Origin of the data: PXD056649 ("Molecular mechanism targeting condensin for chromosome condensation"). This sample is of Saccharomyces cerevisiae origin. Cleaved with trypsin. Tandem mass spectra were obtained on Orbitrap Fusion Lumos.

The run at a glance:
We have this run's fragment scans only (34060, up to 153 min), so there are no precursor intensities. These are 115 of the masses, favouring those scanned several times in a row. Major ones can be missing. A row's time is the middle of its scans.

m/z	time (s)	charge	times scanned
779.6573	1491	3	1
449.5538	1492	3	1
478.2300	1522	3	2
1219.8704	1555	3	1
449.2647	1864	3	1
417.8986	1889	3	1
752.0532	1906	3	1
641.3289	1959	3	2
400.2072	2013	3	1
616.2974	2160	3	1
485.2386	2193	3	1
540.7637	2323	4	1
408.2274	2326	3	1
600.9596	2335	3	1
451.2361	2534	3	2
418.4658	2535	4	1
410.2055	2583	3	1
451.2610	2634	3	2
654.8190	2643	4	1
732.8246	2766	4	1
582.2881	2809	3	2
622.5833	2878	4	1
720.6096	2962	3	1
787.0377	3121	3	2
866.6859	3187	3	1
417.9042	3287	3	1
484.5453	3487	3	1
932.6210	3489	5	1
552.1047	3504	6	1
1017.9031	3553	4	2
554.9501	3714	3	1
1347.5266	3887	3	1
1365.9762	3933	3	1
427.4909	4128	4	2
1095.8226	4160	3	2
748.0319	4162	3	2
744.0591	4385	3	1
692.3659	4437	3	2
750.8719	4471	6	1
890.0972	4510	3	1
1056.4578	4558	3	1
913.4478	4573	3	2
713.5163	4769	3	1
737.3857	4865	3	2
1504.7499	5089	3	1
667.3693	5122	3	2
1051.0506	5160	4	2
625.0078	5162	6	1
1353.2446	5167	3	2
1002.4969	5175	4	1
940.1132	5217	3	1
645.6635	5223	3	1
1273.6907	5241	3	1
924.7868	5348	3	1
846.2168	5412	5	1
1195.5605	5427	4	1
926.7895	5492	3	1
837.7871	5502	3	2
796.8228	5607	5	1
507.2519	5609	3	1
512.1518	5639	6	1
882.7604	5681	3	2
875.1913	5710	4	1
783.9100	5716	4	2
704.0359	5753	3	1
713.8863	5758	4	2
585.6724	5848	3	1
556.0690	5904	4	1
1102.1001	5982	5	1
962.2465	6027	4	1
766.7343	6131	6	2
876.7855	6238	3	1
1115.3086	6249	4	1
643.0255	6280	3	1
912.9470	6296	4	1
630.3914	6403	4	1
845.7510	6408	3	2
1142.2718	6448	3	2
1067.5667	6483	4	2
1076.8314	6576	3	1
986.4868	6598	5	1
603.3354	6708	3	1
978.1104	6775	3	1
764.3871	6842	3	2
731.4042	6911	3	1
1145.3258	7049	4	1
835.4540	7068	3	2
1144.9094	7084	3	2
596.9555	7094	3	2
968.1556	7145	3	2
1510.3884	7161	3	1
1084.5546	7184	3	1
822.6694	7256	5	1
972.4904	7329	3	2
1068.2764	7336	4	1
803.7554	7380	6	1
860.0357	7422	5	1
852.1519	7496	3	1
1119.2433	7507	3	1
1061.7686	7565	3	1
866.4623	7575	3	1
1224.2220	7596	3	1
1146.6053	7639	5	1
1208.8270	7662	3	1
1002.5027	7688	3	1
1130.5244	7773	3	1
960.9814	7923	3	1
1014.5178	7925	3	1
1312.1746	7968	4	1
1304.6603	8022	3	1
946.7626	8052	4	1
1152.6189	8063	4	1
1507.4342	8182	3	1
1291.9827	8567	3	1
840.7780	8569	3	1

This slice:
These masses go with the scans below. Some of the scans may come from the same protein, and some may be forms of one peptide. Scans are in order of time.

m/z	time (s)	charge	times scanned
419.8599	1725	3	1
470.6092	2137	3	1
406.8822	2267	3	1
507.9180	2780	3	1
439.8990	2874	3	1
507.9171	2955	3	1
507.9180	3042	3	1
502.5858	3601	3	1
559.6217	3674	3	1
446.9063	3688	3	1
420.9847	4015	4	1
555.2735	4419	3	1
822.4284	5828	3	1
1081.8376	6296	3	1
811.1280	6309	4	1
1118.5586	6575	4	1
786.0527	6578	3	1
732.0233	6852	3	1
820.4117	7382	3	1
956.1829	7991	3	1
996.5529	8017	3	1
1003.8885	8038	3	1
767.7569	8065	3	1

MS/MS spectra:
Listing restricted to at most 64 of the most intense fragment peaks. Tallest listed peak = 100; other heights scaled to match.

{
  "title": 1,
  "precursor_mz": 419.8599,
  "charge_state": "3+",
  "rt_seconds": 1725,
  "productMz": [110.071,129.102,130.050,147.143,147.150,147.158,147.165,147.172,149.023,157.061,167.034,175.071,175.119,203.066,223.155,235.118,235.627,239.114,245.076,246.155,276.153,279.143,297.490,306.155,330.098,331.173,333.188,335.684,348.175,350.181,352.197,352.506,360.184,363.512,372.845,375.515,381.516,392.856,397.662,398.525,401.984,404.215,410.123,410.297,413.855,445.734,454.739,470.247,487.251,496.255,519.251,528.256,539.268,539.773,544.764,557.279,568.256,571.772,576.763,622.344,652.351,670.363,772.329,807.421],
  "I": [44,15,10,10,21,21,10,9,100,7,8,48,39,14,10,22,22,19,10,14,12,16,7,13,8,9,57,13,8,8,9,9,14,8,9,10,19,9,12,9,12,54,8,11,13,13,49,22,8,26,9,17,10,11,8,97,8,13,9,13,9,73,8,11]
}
Rank 1: DSM(+15.99)THISHSAR
Match confidence: almost certain, 99%
Source protein: Protein phosphatase type 2A regulatory subunit RTS3 (RTS3, P53289)
Assignments: {"y1+": 175.119, "y2+": 246.155, "y3+": 333.188, "y4+": 470.247, "y4++": 235.627, "y5+": 557.279, "y5++": 279.143, "y6+": 670.363, "y6++": 335.684, "y7+": 807.421, "y7++": 404.215, "y8++": 454.739, "y9++": 528.256, "y9+++": 352.506, "y10++": 571.772, "y10+++": 381.516, "b2+": 203.066, "y5-H2O+": 539.268, "y6-H2O+": 652.351, "y8-H2O++": 445.734, "y9-CH4SO++": 496.255, "y9-H2O++": 519.251, "y10-CH4SO++": 539.773, "a2+": 175.071, "precursor-CH4SO+++": 398.525, "precursor-H2O+++": 413.855, "internal-TH": 239.114, "internal-THI": 352.197, "immonium H": 110.071}

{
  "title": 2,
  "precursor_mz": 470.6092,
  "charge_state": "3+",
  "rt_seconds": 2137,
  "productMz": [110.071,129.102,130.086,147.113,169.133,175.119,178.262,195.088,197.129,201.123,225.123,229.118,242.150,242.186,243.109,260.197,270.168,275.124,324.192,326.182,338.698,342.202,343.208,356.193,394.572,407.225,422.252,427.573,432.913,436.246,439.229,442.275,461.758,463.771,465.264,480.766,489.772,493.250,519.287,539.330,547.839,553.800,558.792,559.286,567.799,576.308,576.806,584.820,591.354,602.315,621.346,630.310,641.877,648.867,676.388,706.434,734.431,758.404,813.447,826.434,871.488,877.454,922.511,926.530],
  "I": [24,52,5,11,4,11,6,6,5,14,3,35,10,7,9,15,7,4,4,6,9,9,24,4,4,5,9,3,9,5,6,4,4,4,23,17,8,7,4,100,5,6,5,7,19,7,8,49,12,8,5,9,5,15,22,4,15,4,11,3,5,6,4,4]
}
Rank 1: LKNQLHHPVPAR
Match confidence: almost certain, 99%
Source protein: Protein phosphatase type 2A regulatory subunit RTS3 (RTS3, P53289)
Assignments: {"y1+": 175.119, "y3+": 343.208, "y4+": 442.275, "y5+": 539.330, "y5++": 270.168, "y6+": 676.388, "y6++": 338.698, "y7+": 813.447, "y7++": 407.225, "y8+": 926.530, "y8++": 463.771, "y10++": 584.820, "y11++": 648.867, "y11+++": 432.913, "b2+": 242.186, "b6+": 734.431, "b7+": 871.488, "b7++": 436.246, "y3-NH3+": 326.182, "y9-NH3++": 519.287, "y10-NH3++": 576.308, "a6+": 706.434, "internal-PV-CO": 169.133, "internal-PV": 197.129, "internal-QL": 242.150, "internal-NQ": 243.109, "internal-HH": 275.124, "internal-NQL": 356.193, "internal-NQLH": 493.250, "immonium H": 110.071, "y10-NH3++ isotope": 576.806}

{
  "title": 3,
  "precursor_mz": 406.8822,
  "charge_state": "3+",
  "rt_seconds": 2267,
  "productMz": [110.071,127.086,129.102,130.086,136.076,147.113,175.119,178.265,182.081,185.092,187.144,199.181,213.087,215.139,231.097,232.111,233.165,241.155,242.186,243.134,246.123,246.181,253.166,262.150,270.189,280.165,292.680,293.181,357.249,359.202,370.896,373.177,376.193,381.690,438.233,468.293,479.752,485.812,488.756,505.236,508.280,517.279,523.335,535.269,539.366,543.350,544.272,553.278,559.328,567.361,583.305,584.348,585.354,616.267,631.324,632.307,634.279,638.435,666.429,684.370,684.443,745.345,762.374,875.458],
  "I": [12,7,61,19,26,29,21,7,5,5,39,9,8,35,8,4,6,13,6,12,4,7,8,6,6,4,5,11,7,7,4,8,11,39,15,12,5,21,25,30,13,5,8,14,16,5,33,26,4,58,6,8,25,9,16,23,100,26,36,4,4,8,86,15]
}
Rank 1: IETLKEENSR
Match confidence: almost certain, 99%
Source protein: Protein phosphatase type 2A regulatory subunit RTS3 (RTS3, P53289)
Assignments: {"y1+": 175.119, "y2+": 262.150, "y3+": 376.193, "y4+": 505.236, "y5+": 634.279, "y6+": 762.374, "y6++": 381.690, "y7+": 875.458, "y7++": 438.233, "y8++": 488.756, "y9++": 553.278, "b2+": 243.134, "b5+": 585.354, "b5++": 293.181, "y5-H2O+": 616.267, "y6-NH3+": 745.345, "y6-NH3++": 373.177, "y8-H2O++": 479.752, "y9-H2O++": 544.272, "a2+": 215.139, "internal-ET-H2O": 213.087, "internal-ET": 231.097, "internal-LK": 242.186}

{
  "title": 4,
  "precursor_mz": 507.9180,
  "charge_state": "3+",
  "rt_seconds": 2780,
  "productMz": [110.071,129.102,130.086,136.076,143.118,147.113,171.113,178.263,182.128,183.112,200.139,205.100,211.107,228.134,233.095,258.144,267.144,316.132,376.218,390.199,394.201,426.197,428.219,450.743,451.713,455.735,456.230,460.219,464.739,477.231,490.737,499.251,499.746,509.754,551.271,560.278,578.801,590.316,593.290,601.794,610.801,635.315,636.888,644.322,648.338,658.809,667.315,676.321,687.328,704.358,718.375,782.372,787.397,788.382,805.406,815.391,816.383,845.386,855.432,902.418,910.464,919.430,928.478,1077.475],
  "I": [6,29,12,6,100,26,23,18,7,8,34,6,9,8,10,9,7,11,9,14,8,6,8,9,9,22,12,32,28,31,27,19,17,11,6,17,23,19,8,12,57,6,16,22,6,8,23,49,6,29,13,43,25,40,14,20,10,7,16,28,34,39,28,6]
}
Rank 1: GLMTTVHSM(+15.99)TATQK
Match confidence: almost certain, 99%
Source protein: Glyceraldehyde-3-phosphate dehydrogenase 2 (TDH2, P00358) (or a close relative)
Assignments: {"y1+": 147.113, "y3+": 376.218, "y7+": 782.372, "y8+": 919.430, "y8++": 460.219, "y9++": 509.754, "y10++": 560.278, "y11++": 610.801, "y12++": 676.321, "b2+": 171.113, "y1-H2O+": 129.102, "y1-NH3+": 130.086, "y2-NH3+": 258.144, "y7-CH4SO+": 718.375, "y8-CH4SO+": 855.432, "y8-CH4SO++": 428.219, "y10-H2O++": 551.271, "y11-CH4SO++": 578.801, "y11-H2O++": 601.794, "y12-CH4SO++": 644.322, "y12-H2O++": 667.315, "a2+": 143.118, "internal-MT-CO": 205.100, "internal-MT": 233.095, "immonium H": 110.071}

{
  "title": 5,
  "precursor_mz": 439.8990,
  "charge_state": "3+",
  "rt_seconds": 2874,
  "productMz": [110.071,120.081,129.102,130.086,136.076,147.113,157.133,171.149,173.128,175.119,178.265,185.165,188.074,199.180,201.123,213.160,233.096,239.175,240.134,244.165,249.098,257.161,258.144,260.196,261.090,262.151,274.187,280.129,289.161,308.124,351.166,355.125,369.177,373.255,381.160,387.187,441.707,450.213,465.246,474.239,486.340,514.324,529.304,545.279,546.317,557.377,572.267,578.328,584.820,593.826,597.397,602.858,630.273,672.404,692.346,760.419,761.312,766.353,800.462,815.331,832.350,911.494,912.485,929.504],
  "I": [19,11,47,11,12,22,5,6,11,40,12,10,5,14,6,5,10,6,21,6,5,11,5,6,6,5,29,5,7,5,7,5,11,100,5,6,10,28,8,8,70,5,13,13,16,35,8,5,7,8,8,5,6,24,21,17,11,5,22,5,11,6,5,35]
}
Rank 1: MEKEQDAIVVR
Match confidence: almost certain, 99%
Source protein: Protein phosphatase type 2A regulatory subunit RTS3 (RTS3, P53289)
Assignments: {"y1+": 175.119, "y2+": 274.187, "y3+": 373.255, "y4+": 486.340, "y5+": 557.377, "y6+": 672.404, "y7+": 800.462, "y8+": 929.504, "y9++": 529.304, "y10++": 593.826, "b2+": 261.090, "b6+": 761.312, "b6++": 381.160, "b7+": 832.350, "y2-NH3+": 257.161, "y8-H2O+": 911.494, "y8-NH3+": 912.485, "y10-H2O++": 584.820, "b7-NH3+": 815.331, "a2+": 233.096, "internal-IV-CO": 185.165, "internal-IV": 213.160, "internal-EK-H2O": 240.134, "internal-EK": 258.144, "internal-EKE-H2O": 369.177, "internal-EKE": 387.187}

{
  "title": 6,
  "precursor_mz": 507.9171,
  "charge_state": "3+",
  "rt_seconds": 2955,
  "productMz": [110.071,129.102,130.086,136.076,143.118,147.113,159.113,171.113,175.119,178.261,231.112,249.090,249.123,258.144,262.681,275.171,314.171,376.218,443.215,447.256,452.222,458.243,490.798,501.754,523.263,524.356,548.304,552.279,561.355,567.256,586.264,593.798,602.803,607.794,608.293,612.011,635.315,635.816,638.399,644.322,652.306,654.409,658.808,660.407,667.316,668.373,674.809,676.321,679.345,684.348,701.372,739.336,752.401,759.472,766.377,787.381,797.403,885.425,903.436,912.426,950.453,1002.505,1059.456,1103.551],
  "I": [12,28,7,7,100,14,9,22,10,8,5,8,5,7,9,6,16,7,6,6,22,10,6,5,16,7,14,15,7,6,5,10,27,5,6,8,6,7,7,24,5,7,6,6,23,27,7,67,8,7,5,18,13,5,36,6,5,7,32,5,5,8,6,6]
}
Same precursor as scan 4, but 3 min later. A modification may sit on another residue here, which would move the fragments between the two sites. Recurring here: scan 4's b2+, y1+, y3+ and y12++.
Rank 1: GLM(+15.99)TTVHSMTATQK
Match confidence: almost certain, 99%
Source protein: Glyceraldehyde-3-phosphate dehydrogenase 2 (TDH2, P00358) (or a close relative)
Assignments: {"y1+": 147.113, "y2+": 275.171, "y3+": 376.218, "y4+": 447.256, "y5+": 548.304, "y6+": 679.345, "y7+": 766.377, "y8+": 903.436, "y8++": 452.222, "y9+": 1002.505, "y9++": 501.754, "y10+": 1103.551, "y10++": 552.279, "y11++": 602.803, "y12++": 676.321, "b2+": 171.113, "y1-H2O+": 129.102, "y1-NH3+": 130.086, "y2-NH3+": 258.144, "y8-H2O+": 885.425, "y8-H2O++": 443.215, "y11-H2O++": 593.798, "y12-CH4SO++": 644.322, "y12-H2O++": 667.316, "a2+": 143.118, "internal-M(+15.99)T": 249.090, "immonium H": 110.071}

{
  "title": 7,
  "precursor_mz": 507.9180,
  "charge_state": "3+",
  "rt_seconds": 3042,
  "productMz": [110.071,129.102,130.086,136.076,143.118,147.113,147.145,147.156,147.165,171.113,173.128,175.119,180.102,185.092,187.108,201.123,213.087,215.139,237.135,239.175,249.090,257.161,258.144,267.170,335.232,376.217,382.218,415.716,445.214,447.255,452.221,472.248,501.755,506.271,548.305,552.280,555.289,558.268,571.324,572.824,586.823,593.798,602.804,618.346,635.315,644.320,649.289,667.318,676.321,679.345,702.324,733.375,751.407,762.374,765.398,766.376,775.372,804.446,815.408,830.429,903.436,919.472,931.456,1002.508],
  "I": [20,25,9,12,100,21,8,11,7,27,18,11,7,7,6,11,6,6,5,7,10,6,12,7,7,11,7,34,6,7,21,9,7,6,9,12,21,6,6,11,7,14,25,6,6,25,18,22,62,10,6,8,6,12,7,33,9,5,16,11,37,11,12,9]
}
Same precursor as scan 4, but 4 min later. A modification may sit on another residue here, which would move the fragments between the two sites. The peaks in common include scan 4's b2+, y1+, y3+ and y12++.
Rank 1: GLM(+15.99)TTVHSMTATQK
Match confidence: almost certain, 99%
Source protein: Glyceraldehyde-3-phosphate dehydrogenase 2 (TDH2, P00358) (or a close relative)
Assignments: {"y1+": 147.113, "y3+": 376.217, "y4+": 447.255, "y5+": 548.305, "y6+": 679.345, "y7+": 766.376, "y8+": 903.436, "y8++": 452.221, "y9+": 1002.508, "y9++": 501.755, "y10++": 552.280, "y11++": 602.804, "y12++": 676.321, "b2+": 171.113, "y1-H2O+": 129.102, "y1-NH3+": 130.086, "y2-H2O+": 257.161, "y2-NH3+": 258.144, "y3-NH3++": 180.102, "y11-H2O++": 593.798, "y12-CH4SO++": 644.320, "y12-H2O++": 667.318, "a2+": 143.118, "internal-TV-CO": 173.128, "internal-TV": 201.123, "internal-VH": 237.135, "internal-M(+15.99)T": 249.090, "immonium H": 110.071}

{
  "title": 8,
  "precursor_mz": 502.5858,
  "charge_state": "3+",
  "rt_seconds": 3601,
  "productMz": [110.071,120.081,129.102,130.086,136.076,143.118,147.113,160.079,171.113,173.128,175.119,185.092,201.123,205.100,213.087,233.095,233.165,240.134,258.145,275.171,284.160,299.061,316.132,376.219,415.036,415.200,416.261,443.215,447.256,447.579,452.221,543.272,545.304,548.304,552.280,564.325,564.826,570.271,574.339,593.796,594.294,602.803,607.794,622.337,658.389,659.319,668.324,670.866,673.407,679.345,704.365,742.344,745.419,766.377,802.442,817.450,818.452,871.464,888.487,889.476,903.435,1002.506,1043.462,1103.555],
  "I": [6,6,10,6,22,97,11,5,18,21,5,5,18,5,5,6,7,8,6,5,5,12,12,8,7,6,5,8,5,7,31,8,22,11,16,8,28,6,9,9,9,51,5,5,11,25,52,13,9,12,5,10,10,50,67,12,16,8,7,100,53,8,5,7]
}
Compared with scan 6, this peptide measures about 15.99 Da lighter. Shared peaks include that scan's y6+, y7+, y8+, y8++, y9+, y10+, y10++ and y11++. Moved by the same mass, divided by the ion's charge: scan 6's y12++ to 668.324.
Rank 1: GLMTTVHSMTATQK
Match confidence: almost certain, 99%
Source protein: Glyceraldehyde-3-phosphate dehydrogenase 2 (TDH2, P00358) (or a close relative)
Assignments: {"y1+": 147.113, "y2+": 275.171, "y3+": 376.219, "y4+": 447.256, "y5+": 548.304, "y6+": 679.345, "y7+": 766.377, "y8+": 903.435, "y8++": 452.221, "y9+": 1002.506, "y10+": 1103.555, "y10++": 552.280, "y11++": 602.803, "y12++": 668.324, "b2+": 171.113, "y1-H2O+": 129.102, "y1-NH3+": 130.086, "y2-NH3+": 258.145, "y8-H2O++": 443.215, "y10-H2O++": 543.272, "y11-H2O++": 593.796, "y11-NH3++": 594.294, "y12-H2O++": 659.319, "a2+": 143.118, "internal-TV-CO": 173.128, "internal-TV": 201.123, "internal-MT-CO": 205.100, "internal-MT": 233.095, "immonium H": 110.071}

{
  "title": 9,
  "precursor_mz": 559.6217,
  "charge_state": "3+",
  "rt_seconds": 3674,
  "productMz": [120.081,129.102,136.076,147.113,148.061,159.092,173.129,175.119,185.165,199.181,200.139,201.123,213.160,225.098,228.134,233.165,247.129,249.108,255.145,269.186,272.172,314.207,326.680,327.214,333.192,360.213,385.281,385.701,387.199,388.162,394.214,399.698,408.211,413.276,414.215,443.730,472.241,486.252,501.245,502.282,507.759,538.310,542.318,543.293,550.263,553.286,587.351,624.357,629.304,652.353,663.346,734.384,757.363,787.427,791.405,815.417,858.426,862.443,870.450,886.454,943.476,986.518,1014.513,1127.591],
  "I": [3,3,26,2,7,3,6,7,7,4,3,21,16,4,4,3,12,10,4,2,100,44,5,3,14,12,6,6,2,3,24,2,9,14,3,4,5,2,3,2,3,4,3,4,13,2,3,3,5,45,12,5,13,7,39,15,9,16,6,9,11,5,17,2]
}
Rank 1: VARPNNYAGALYDPR
Match confidence: almost certain, 99%
Source protein: Heat shock protein 26 (HSP26, P15992)
Assignments: {"y1+": 175.119, "y2+": 272.172, "y3+": 387.199, "y4+": 550.263, "y5+": 663.346, "y6+": 734.384, "y7+": 791.405, "y8+": 862.443, "b3+": 327.214, "b5+": 538.310, "b6+": 652.353, "b6++": 326.680, "b7+": 815.417, "b7++": 408.211, "b8+": 886.454, "b8++": 443.730, "b9+": 943.476, "b9++": 472.241, "b10+": 1014.513, "b10++": 507.759, "b11+": 1127.591, "y2-NH3+": 255.145, "b7-NH3++": 399.698, "a6+": 624.357, "a7+": 787.427, "a10+": 986.518, "immonium Y": 136.076}

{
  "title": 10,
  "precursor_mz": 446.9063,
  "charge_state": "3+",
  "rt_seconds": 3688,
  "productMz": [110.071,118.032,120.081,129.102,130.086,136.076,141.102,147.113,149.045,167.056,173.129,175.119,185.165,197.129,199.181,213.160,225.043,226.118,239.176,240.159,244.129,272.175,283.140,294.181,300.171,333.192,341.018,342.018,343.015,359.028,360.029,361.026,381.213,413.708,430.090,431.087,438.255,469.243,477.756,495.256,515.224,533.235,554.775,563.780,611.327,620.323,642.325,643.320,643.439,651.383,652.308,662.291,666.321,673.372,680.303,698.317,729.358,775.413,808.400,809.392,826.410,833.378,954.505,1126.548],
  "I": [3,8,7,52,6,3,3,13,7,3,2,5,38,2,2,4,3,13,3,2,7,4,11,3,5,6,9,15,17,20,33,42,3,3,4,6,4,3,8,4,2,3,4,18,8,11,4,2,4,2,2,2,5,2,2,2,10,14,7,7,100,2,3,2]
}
Rank 1: VIGDKPSFNSFK
Match confidence: almost certain, 99%
Source protein: Protein LSM12 (LSM12, P38828)
Assignments: {"y1+": 147.113, "y2+": 294.181, "y3+": 381.213, "y4+": 495.256, "y5+": 642.325, "y6+": 729.358, "y7+": 826.410, "y7++": 413.708, "y8+": 954.505, "y8++": 477.756, "y10+": 1126.548, "y10++": 563.780, "y11++": 620.323, "b2+": 213.160, "y1-H2O+": 129.102, "y1-NH3+": 130.086, "y7-H2O+": 808.400, "y8-NH3++": 469.243, "y10-H2O++": 554.775, "a2+": 185.165, "internal-DK": 244.129, "internal-PSFNS": 533.235, "internal-PSFNSF": 680.303, "immonium F": 120.081}

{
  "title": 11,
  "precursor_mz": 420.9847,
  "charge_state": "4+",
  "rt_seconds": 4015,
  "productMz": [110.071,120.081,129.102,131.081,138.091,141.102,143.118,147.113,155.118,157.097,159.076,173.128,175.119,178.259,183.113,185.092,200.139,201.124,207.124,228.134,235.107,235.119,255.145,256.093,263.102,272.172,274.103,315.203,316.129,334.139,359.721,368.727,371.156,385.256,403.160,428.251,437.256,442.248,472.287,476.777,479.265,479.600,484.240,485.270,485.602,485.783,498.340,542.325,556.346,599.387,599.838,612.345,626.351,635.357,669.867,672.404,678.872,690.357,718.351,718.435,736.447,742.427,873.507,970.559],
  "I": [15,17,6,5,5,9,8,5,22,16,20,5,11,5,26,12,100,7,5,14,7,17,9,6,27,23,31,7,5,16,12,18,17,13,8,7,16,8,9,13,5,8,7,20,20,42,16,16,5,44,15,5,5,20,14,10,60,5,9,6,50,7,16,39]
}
Rank 1: NLPSADLPHHTLLPR
Match confidence: almost certain, 99%
Source protein: Protein phosphatase type 2A regulatory subunit RTS3 (RTS3, P53289)
Assignments: {"y1+": 175.119, "y2+": 272.172, "y3+": 385.256, "y4+": 498.340, "y5+": 599.387, "y6+": 736.447, "y6++": 368.727, "y7+": 873.507, "y7++": 437.256, "y8+": 970.559, "y8++": 485.783, "y9++": 542.325, "y10++": 599.838, "y11++": 635.357, "y12++": 678.872, "y13+++": 485.270, "b2+": 228.134, "y2-NH3+": 255.145, "y6-H2O+": 718.435, "y6-H2O++": 359.721, "y7-H2O++": 428.251, "y8-H2O++": 476.777, "y11-H2O++": 626.351, "y12-H2O++": 669.867, "a2+": 200.139, "internal-SA-CO": 131.081, "internal-PS-CO": 157.097, "internal-SA": 159.076, "internal-PS": 185.092, "internal-PH-CO": 207.124, "internal-PH": 235.119, "internal-SAD-H2O": 256.093, "internal-SAD": 274.103, "internal-PSAD": 371.156, "internal-PSADL": 484.240, "immonium H": 110.071, "y13+++ isotope": 485.602}

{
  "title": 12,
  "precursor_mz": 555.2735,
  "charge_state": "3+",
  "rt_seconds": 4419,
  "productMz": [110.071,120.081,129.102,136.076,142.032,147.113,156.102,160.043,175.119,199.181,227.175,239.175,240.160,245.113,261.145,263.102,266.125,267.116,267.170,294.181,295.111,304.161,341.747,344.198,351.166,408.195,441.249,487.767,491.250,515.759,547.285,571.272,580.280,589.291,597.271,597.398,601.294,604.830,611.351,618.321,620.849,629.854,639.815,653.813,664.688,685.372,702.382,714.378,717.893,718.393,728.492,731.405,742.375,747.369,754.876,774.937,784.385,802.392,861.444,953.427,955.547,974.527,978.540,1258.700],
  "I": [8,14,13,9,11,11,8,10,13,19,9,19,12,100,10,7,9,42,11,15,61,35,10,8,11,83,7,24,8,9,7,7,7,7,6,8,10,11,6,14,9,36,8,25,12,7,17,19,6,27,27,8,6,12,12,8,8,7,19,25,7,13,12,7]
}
Rank 1: HQHGDKVDIFEIPE
Match confidence: more likely than not, 80%
Source protein: Fatty acid synthase subunit alpha (FAS2, P19097), if the peptide is right
Assignments: {"y2+": 245.113, "b2+": 266.125, "b7+": 802.392, "b9++": 515.759, "b10++": 589.291, "b11++": 653.813, "y13-H2O++": 754.876, "b7-H2O+": 784.385, "b10-H2O++": 580.280, "immonium H": 110.071, "immonium F": 120.081}

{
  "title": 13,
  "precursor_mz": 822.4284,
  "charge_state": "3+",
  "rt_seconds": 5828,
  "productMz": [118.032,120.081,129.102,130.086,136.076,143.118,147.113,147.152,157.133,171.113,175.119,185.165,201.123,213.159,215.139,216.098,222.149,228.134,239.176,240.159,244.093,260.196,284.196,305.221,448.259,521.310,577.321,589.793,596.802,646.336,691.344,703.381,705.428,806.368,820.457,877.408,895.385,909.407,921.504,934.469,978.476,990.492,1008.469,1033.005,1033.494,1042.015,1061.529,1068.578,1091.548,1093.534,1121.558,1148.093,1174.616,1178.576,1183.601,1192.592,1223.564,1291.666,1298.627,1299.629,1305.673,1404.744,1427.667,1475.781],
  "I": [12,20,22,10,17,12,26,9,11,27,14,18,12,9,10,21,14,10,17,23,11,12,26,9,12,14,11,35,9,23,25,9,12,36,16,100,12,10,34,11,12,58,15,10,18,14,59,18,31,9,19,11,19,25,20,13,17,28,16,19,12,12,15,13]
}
Rank 1: VAIVQDTQHADLLAIADNEGMIK
Match confidence: almost certain, 99%
Source protein: Pre-mRNA-splicing factor RSE1 (RSE1, Q04693)
Assignments: {"y1+": 147.113, "y2+": 260.196, "y4+": 448.259, "y6+": 691.344, "y7+": 806.368, "y8+": 877.408, "y9+": 990.492, "y10+": 1061.529, "y11+": 1174.616, "y19++": 1042.015, "y20++": 1091.548, "y21++": 1148.093, "y22++": 1183.601, "b2+": 171.113, "b3+": 284.196, "b11+": 1178.576, "b11++": 589.793, "b12+": 1291.666, "b12++": 646.336, "b13+": 1404.744, "b14+": 1475.781, "y1-H2O+": 129.102, "y1-NH3+": 130.086, "y19-H2O++": 1033.005, "y19-NH3++": 1033.494, "a2+": 143.118, "internal-IV-CO": 185.165, "internal-IV": 213.159, "internal-QD-CO": 216.098, "internal-VQ": 228.134, "internal-QD": 244.093}

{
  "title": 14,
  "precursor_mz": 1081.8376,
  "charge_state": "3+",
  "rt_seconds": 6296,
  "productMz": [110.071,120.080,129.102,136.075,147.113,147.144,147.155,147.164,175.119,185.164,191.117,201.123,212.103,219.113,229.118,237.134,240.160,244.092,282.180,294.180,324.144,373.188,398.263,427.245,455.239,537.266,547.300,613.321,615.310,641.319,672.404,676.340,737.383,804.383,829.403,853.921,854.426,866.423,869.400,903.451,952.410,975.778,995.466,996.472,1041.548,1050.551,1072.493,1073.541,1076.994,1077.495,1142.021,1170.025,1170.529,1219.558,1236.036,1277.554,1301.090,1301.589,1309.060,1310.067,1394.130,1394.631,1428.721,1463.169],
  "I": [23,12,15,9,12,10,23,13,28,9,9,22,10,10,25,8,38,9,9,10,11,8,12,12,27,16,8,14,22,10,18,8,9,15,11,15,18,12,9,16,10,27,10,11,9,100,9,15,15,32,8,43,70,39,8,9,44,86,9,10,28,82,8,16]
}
Rank 1: AFVHWYVGEGMEEGEFTEAREDLAALER with an M+2 precursor
Match confidence: highly likely, 90%
Source protein: Tubulin alpha-1 chain (TUB1, P09733) (or a close relative)
Assignments: {"y1+": 175.119, "y6+": 672.404, "y15++": 853.921, "y19++": 1076.994, "y21++": 1170.025, "y22++": 1219.558, "y23++": 1301.090, "y24++": 1394.130, "b2+": 219.113, "b4+": 455.239, "b5+": 641.319, "b6+": 804.383, "b7+": 903.451, "a2+": 191.117, "a4+": 427.245, "a5+": 613.321, "internal-GEG": 244.092, "immonium H": 110.071, "immonium F": 120.080, "immonium Y": 136.075, "y15++ isotope": 854.426, "y19++ isotope": 1077.495, "y21++ isotope": 1170.529, "y23++ isotope": 1301.589, "y24++ isotope": 1394.631}

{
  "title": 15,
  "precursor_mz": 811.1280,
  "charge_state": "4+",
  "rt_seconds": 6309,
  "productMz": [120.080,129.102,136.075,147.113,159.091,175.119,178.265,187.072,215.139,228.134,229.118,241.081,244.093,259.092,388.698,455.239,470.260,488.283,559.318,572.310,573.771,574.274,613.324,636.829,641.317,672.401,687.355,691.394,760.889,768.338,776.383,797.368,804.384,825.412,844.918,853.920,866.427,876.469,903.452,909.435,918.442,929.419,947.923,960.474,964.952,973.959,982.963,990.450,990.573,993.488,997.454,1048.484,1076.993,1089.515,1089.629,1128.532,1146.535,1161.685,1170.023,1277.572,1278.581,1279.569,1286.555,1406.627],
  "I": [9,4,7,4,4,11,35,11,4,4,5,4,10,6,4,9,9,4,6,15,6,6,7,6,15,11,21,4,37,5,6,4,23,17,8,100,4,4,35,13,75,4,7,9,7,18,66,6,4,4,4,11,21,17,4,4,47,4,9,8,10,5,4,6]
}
Rank 1: AFVHWYVGEGMEEGEFTEAREDLAALER
Match confidence: almost certain, 99%
Source protein: Tubulin alpha-1 chain (TUB1, P09733) (or a close relative)
Assignments: {"y1+": 175.119, "y4+": 488.283, "y5+": 559.318, "y6+": 672.401, "y10++": 572.310, "y11++": 636.829, "y12++": 687.355, "y13++": 760.889, "y14++": 825.412, "y15++": 853.920, "y16++": 918.442, "y17++": 982.963, "y18++": 1048.484, "y19++": 1076.993, "y21++": 1170.023, "b4+": 455.239, "b5+": 641.317, "b6+": 804.384, "b7+": 903.452, "b8+": 960.474, "b9+": 1089.515, "b10+": 1146.535, "b10++": 573.771, "b11+": 1277.572, "b12+": 1406.627, "b13++": 768.338, "y15-H2O++": 844.918, "y16-H2O++": 909.435, "y17-H2O++": 973.959, "b10-H2O+": 1128.532, "a5+": 613.324, "a6+": 776.383, "internal-GE": 187.072, "internal-DL": 229.118, "internal-EE-H2O": 241.081, "internal-GEG": 244.093, "internal-EE": 259.092, "immonium F": 120.080, "immonium Y": 136.075, "immonium W": 159.091, "b10++ isotope": 574.274, "b11+ isotope": 1278.581}

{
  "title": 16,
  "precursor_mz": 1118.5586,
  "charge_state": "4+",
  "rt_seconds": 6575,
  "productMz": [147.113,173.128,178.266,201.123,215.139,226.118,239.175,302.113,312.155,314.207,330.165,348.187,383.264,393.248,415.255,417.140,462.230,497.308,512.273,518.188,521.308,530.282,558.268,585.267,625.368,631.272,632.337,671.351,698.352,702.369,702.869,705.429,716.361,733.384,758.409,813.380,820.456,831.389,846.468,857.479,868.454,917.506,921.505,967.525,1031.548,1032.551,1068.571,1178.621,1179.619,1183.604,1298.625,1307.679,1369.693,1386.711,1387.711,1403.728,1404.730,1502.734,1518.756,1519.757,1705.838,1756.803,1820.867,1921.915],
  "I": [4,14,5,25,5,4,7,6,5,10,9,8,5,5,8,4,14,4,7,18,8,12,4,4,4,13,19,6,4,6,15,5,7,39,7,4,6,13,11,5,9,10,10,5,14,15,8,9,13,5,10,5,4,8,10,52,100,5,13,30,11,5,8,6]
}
Rank 1: none found

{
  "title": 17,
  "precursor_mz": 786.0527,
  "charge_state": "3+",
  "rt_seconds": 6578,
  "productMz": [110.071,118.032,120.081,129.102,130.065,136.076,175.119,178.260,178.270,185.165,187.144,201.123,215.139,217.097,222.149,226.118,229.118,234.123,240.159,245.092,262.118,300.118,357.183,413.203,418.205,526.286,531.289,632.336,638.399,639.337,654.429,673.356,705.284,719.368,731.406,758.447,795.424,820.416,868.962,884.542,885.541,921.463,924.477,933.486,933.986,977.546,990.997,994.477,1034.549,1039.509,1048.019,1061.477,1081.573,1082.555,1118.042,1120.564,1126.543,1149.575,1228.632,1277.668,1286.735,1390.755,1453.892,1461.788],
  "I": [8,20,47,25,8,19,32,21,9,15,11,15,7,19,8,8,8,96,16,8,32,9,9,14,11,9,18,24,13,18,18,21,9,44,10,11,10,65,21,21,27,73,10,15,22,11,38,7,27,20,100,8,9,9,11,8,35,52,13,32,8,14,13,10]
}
Rank 1: NFNDEFQAIKDLTTSTLQDR
Match confidence: almost certain, 99%
Source protein: Clustered mitochondria protein 1 (CLU1, Q03690)
Assignments: {"y1+": 175.119, "y3+": 418.205, "y4+": 531.289, "y5+": 632.336, "y6+": 719.368, "y7+": 820.416, "y8+": 921.463, "y9+": 1034.549, "y10+": 1149.575, "y11+": 1277.668, "y11++": 639.337, "y12+": 1390.755, "y13+": 1461.788, "y13++": 731.406, "y14++": 795.424, "y15++": 868.962, "y16++": 933.486, "y17++": 990.997, "y18++": 1048.019, "b2+": 262.118, "y16-H2O++": 924.477, "y18-NH3++": 1039.509, "b2-NH3+": 245.092, "b9-H2O+": 1061.477, "a2+": 234.123, "internal-LT-CO": 187.144, "internal-DL-CO": 201.123, "internal-LT": 215.139, "internal-DL": 229.118, "immonium F": 120.081, "y16++ isotope": 933.986}

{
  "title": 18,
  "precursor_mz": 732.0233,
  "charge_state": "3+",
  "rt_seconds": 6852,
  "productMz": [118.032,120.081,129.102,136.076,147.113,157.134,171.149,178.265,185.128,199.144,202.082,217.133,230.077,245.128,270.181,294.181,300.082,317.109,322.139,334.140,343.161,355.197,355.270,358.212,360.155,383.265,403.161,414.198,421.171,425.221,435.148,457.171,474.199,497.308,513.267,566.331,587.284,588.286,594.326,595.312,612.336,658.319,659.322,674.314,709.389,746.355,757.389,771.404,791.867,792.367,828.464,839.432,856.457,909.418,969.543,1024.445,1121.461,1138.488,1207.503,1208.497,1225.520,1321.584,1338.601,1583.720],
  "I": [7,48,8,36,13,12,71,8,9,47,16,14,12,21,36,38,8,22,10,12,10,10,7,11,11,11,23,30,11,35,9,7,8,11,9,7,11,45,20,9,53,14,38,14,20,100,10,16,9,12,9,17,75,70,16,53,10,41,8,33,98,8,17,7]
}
Rank 1: VVALNDPFISNDYSAYMFK
Match confidence: almost certain, 99%
Source protein: Glyceraldehyde-3-phosphate dehydrogenase 2 (TDH2, P00358)
Assignments: {"y1+": 147.113, "y2+": 294.181, "y3+": 425.221, "y4+": 588.286, "y5+": 659.322, "y6+": 746.355, "y7+": 909.418, "y8+": 1024.445, "y9+": 1138.488, "y10+": 1225.520, "y11+": 1338.601, "y13++": 791.867, "b2+": 199.144, "b3+": 270.181, "b4+": 383.265, "b5+": 497.308, "b6+": 612.336, "b7+": 709.389, "b8+": 856.457, "b9+": 969.543, "y1-H2O+": 129.102, "y9-NH3+": 1121.461, "y10-H2O+": 1207.503, "y10-NH3+": 1208.497, "y11-NH3+": 1321.584, "b6-H2O+": 594.326, "b6-NH3+": 595.312, "b8-NH3+": 839.432, "a2+": 171.149, "a4+": 355.270, "a8+": 828.464, "internal-AL-CO": 157.134, "internal-AL": 185.128, "internal-SN": 202.082, "internal-PF-CO": 217.133, "internal-ND": 230.077, "internal-PF": 245.128, "internal-SND": 317.109, "internal-YSA": 322.139, "internal-LND": 343.161, "internal-PFI": 358.212, "internal-DPF": 360.155, "internal-ALND": 414.198, "internal-NDPF": 474.199, "internal-PFISND": 674.314, "immonium F": 120.081, "immonium Y": 136.076, "y13++ isotope": 792.367}

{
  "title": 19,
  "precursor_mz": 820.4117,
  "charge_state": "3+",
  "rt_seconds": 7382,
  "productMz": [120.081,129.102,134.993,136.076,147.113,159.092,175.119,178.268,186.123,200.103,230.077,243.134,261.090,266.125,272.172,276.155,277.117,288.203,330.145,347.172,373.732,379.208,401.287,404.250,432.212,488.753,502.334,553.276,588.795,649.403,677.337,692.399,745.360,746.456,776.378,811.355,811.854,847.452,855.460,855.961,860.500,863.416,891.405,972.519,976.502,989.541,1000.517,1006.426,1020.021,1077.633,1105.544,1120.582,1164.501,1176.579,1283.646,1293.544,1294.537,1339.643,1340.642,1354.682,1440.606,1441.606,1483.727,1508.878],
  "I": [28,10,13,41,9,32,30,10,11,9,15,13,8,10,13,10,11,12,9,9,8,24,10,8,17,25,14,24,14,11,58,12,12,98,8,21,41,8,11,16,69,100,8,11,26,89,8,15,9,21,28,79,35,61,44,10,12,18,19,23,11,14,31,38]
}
Rank 1: HQLPSNWIEAYMENPFTLIR
Match confidence: almost certain, 99%
Source protein: Clustered mitochondria protein 1 (CLU1, Q03690)
Assignments: {"y1+": 175.119, "y2+": 288.203, "y3+": 401.287, "y4+": 502.334, "y5+": 649.403, "y6+": 746.456, "y6++": 373.732, "y7+": 860.500, "y8+": 989.541, "y9+": 1120.582, "y10+": 1283.646, "y11+": 1354.682, "y12+": 1483.727, "b2+": 266.125, "b3+": 379.208, "b6+": 677.337, "b7+": 863.416, "b7++": 432.212, "b8+": 976.502, "b8++": 488.753, "b9+": 1105.544, "b9++": 553.276, "b10+": 1176.579, "b10++": 588.795, "b11+": 1339.643, "y8-NH3+": 972.519, "internal-IE": 243.134, "internal-ME": 261.090, "immonium F": 120.081, "immonium Y": 136.076, "immonium W": 159.092, "b11+ isotope": 1340.642}

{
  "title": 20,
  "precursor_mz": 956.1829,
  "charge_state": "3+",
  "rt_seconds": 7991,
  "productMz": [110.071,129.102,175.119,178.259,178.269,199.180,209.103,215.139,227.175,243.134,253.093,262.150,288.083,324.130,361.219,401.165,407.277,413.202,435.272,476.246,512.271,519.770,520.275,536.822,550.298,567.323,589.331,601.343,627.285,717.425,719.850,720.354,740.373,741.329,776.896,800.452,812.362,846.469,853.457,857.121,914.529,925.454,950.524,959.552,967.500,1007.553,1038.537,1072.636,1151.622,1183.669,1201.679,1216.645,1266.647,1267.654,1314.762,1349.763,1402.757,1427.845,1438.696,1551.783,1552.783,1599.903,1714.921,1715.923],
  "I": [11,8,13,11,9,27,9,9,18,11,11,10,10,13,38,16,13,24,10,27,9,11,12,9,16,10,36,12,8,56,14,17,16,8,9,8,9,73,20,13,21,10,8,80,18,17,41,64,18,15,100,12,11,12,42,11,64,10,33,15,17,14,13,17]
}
Rank 1: PEVEQELAHILLTELLAYQFASPVR
Match confidence: less likely, 35%
Source protein: Fatty acid synthase subunit alpha (FAS2, P19097), if the peptide is right
Assignments: {"y1+": 175.119, "y8+": 967.500, "y9+": 1038.537, "y9++": 519.770, "y10+": 1151.622, "b15+": 1715.923, "b17++": 950.524, "immonium H": 110.071, "y9++ isotope": 520.275}

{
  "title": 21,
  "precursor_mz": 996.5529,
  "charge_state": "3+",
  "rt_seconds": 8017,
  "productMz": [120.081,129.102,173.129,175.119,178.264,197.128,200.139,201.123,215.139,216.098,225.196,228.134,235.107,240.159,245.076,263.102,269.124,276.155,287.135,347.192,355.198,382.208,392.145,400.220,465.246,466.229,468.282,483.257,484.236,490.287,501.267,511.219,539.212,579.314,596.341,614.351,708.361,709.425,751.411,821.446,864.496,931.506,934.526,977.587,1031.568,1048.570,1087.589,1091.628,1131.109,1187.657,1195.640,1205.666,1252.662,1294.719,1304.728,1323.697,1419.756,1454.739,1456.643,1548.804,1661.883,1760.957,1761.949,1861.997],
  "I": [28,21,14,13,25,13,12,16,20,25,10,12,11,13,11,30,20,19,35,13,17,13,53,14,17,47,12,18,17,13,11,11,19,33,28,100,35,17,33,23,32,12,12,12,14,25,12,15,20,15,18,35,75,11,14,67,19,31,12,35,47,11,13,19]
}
Rank 1: QSALTLLAQSITVLEDVNNILHPAVAEK
Match confidence: almost certain, 99%
Source protein: Clustered mitochondria protein 1 (CLU1, Q03690)
Assignments: {"y2+": 276.155, "y3+": 347.192, "y7+": 751.411, "y8+": 864.496, "y9+": 977.587, "y10+": 1091.628, "y11+": 1205.666, "y12+": 1304.728, "y13+": 1419.756, "y14+": 1548.804, "y15+": 1661.883, "y16+": 1760.957, "y17+": 1861.997, "y17++": 931.506, "y19++": 1031.568, "y21++": 1131.109, "y24++": 1294.719, "b2+": 216.098, "b3+": 287.135, "b4+": 400.220, "b5+": 501.267, "b6+": 614.351, "b22++": 1187.657, "y1-H2O+": 129.102, "b3-H2O+": 269.124, "b4-H2O+": 382.208, "b5-H2O+": 483.257, "b5-NH3+": 484.236, "b6-H2O+": 596.341, "b7-H2O+": 709.425, "internal-SI-CO": 173.129, "internal-LT-H2O": 197.128, "internal-NI-CO": 200.139, "internal-SI": 201.123, "internal-LT": 215.139, "internal-NI": 228.134, "internal-ED": 245.076, "y16+ isotope": 1761.949}

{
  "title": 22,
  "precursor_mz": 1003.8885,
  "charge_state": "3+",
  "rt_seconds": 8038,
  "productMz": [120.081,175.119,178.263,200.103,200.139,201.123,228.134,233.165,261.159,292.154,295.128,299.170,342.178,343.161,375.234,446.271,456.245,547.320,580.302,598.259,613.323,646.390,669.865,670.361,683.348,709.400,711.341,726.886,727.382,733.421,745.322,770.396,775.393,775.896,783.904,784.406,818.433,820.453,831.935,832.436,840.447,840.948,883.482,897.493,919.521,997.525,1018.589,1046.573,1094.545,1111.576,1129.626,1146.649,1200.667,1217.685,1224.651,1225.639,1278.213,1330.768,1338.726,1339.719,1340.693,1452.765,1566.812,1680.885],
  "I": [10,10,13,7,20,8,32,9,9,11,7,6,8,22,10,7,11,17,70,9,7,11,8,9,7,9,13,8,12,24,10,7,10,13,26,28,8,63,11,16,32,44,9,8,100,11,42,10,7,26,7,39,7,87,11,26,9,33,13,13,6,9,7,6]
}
Rank 1: NLDIPRPSFANLNNLIAQVVSSVTASLR
Match confidence: almost certain, 99%
Source protein: Tubulin alpha-1 chain (TUB1, P09733)
Assignments: {"y1+": 175.119, "y3+": 375.234, "y4+": 446.271, "y5+": 547.320, "y6+": 646.390, "y7+": 733.421, "y8+": 820.453, "y9+": 919.521, "y10+": 1018.589, "y11+": 1146.649, "y12+": 1217.685, "y13+": 1330.768, "b2+": 228.134, "b3+": 343.161, "b4+": 456.245, "b6+": 709.400, "b11+": 1225.639, "b11++": 613.323, "b12+": 1338.726, "b12++": 669.865, "b13+": 1452.765, "b13++": 726.886, "b14+": 1566.812, "b14++": 783.904, "b15++": 840.447, "y11-NH3+": 1129.626, "y12-NH3+": 1200.667, "b14-NH3++": 775.393, "b15-NH3++": 831.935, "a2+": 200.139, "internal-AQ": 200.103, "internal-VT": 201.123, "internal-ANL": 299.170, "internal-NLN": 342.178, "immonium F": 120.081, "b12++ isotope": 670.361, "b13++ isotope": 727.382, "b14-NH3++ isotope": 775.896, "b14++ isotope": 784.406, "b15-NH3++ isotope": 832.436, "b15++ isotope": 840.948, "b12+ isotope": 1339.719}

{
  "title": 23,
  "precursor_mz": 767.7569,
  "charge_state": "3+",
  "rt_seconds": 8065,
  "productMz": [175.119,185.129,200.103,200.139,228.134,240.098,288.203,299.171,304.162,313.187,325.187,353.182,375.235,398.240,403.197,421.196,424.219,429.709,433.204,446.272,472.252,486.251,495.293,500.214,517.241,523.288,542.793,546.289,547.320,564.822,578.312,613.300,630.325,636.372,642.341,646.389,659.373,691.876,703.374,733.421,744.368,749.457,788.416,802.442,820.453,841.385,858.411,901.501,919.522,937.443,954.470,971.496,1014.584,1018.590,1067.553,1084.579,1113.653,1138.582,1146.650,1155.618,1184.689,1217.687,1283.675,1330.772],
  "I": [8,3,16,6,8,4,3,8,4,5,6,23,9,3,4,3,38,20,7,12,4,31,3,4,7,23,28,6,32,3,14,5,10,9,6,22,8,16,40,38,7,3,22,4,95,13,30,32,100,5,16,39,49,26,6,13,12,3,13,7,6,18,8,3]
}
Relative to scan 22, the neutral mass is about 708.39 Da lighter. Shared peaks include that scan's y6+, y7+, y8+, y9+, y10+, y11+, y12+ and y13+. Moved by the same mass: that scan's b11+ to 517.241 (b5+ here), b12+ to 630.325 (b6+ here), b13+ to 744.368 (b7+ here), b14+ to 858.411 (b8+ here).
Rank 1: PSFANLNNLIAQVVSSVTASLR
Match confidence: almost certain, 99%
Source protein: Tubulin alpha-1 chain (TUB1, P09733)
Assignments: {"y1+": 175.119, "y2+": 288.203, "y3+": 375.235, "y4+": 446.272, "y5+": 547.320, "y6+": 646.389, "y7+": 733.421, "y8+": 820.453, "y9+": 919.522, "y10+": 1018.590, "y11+": 1146.650, "y12+": 1217.687, "y13+": 1330.772, "b4+": 403.197, "b5+": 517.241, "b6+": 630.325, "b7+": 744.368, "b8+": 858.411, "b9+": 971.496, "b10+": 1084.579, "b11+": 1155.618, "b12+": 1283.675, "y8-H2O+": 802.442, "y11-H2O++": 564.822, "b5-NH3+": 500.214, "b6-NH3+": 613.300, "b8-NH3+": 841.385, "b9-NH3+": 954.470, "b10-NH3+": 1067.553, "b11-NH3+": 1138.582, "internal-IA": 185.129, "internal-AQ": 200.103, "internal-NL-CO": 200.139, "internal-NL": 228.134, "internal-ANL": 299.171, "internal-IAQ": 313.187, "internal-AQVV": 398.240}

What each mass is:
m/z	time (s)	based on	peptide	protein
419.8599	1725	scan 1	DSM(+15.99)THISHSAR	RTS3
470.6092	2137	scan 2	LKNQLHHPVPAR	RTS3
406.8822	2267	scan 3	IETLKEENSR	RTS3
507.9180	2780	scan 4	GLMTTVHSM(+15.99)TATQK	TDH2 (or a close relative)
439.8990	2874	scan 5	MEKEQDAIVVR	RTS3
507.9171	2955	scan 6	GLM(+15.99)TTVHSMTATQK	TDH2 (or a close relative)
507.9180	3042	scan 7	GLM(+15.99)TTVHSMTATQK	TDH2 (or a close relative)
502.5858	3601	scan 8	GLMTTVHSMTATQK	TDH2 (or a close relative)
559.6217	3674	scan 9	VARPNNYAGALYDPR	HSP26
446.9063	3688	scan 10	VIGDKPSFNSFK	LSM12
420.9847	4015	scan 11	NLPSADLPHHTLLPR	RTS3
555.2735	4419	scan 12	HQHGDKVDIFEIPE (uncertain)	FAS2, if the peptide is right
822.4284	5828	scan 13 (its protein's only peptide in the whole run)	VAIVQDTQHADLLAIADNEGMIK	RSE1 (rests on one peptide)
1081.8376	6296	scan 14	AFVHWYVGEGMEEGEFTEAREDLAALER with an M+2 precursor	TUB1 (or a close relative)
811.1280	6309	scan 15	AFVHWYVGEGMEEGEFTEAREDLAALER	TUB1 (or a close relative)
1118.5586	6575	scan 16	unassigned	-
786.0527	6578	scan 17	NFNDEFQAIKDLTTSTLQDR	CLU1
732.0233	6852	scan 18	VVALNDPFISNDYSAYMFK	TDH2
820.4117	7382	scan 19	HQLPSNWIEAYMENPFTLIR	CLU1
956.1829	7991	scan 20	PEVEQELAHILLTELLAYQFASPVR (only a guess)	FAS2, if the peptide is right
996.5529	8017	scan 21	QSALTLLAQSITVLEDVNNILHPAVAEK	CLU1
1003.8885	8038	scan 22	NLDIPRPSFANLNNLIAQVVSSVTASLR	TUB1
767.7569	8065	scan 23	PSFANLNNLIAQVVSSVTASLR	TUB1

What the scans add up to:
- Scans 1, 2, 3, 5 and 11: 5 peptides of Protein phosphatase type 2A regulatory subunit RTS3 (RTS3, P53289). These scans cover residues 72-82, 87-108, 155-165 and 199-213 of its 263 residues.
- Scans 4, 6, 7, 8 and 18: 2 peptides of Glyceraldehyde-3-phosphate dehydrogenase 2 (TDH2, P00358). These scans cover residues 28-46 and 171-184 of its 332 residues. 1 of the peptides could also come from a close relative.
- Scans 14, 15, 22 and 23: 3 peptides of Tubulin alpha-1 chain (TUB1, P09733). These scans cover residues 217-244 and 404-431 of its 447 residues. 1 of the peptides could also come from a close relative.
- Scans 17, 19 and 21: 3 peptides of Clustered mitochondria protein 1 (CLU1, Q03690). These scans cover residues 360-379, 895-914 and 995-1022 of its 1277 residues.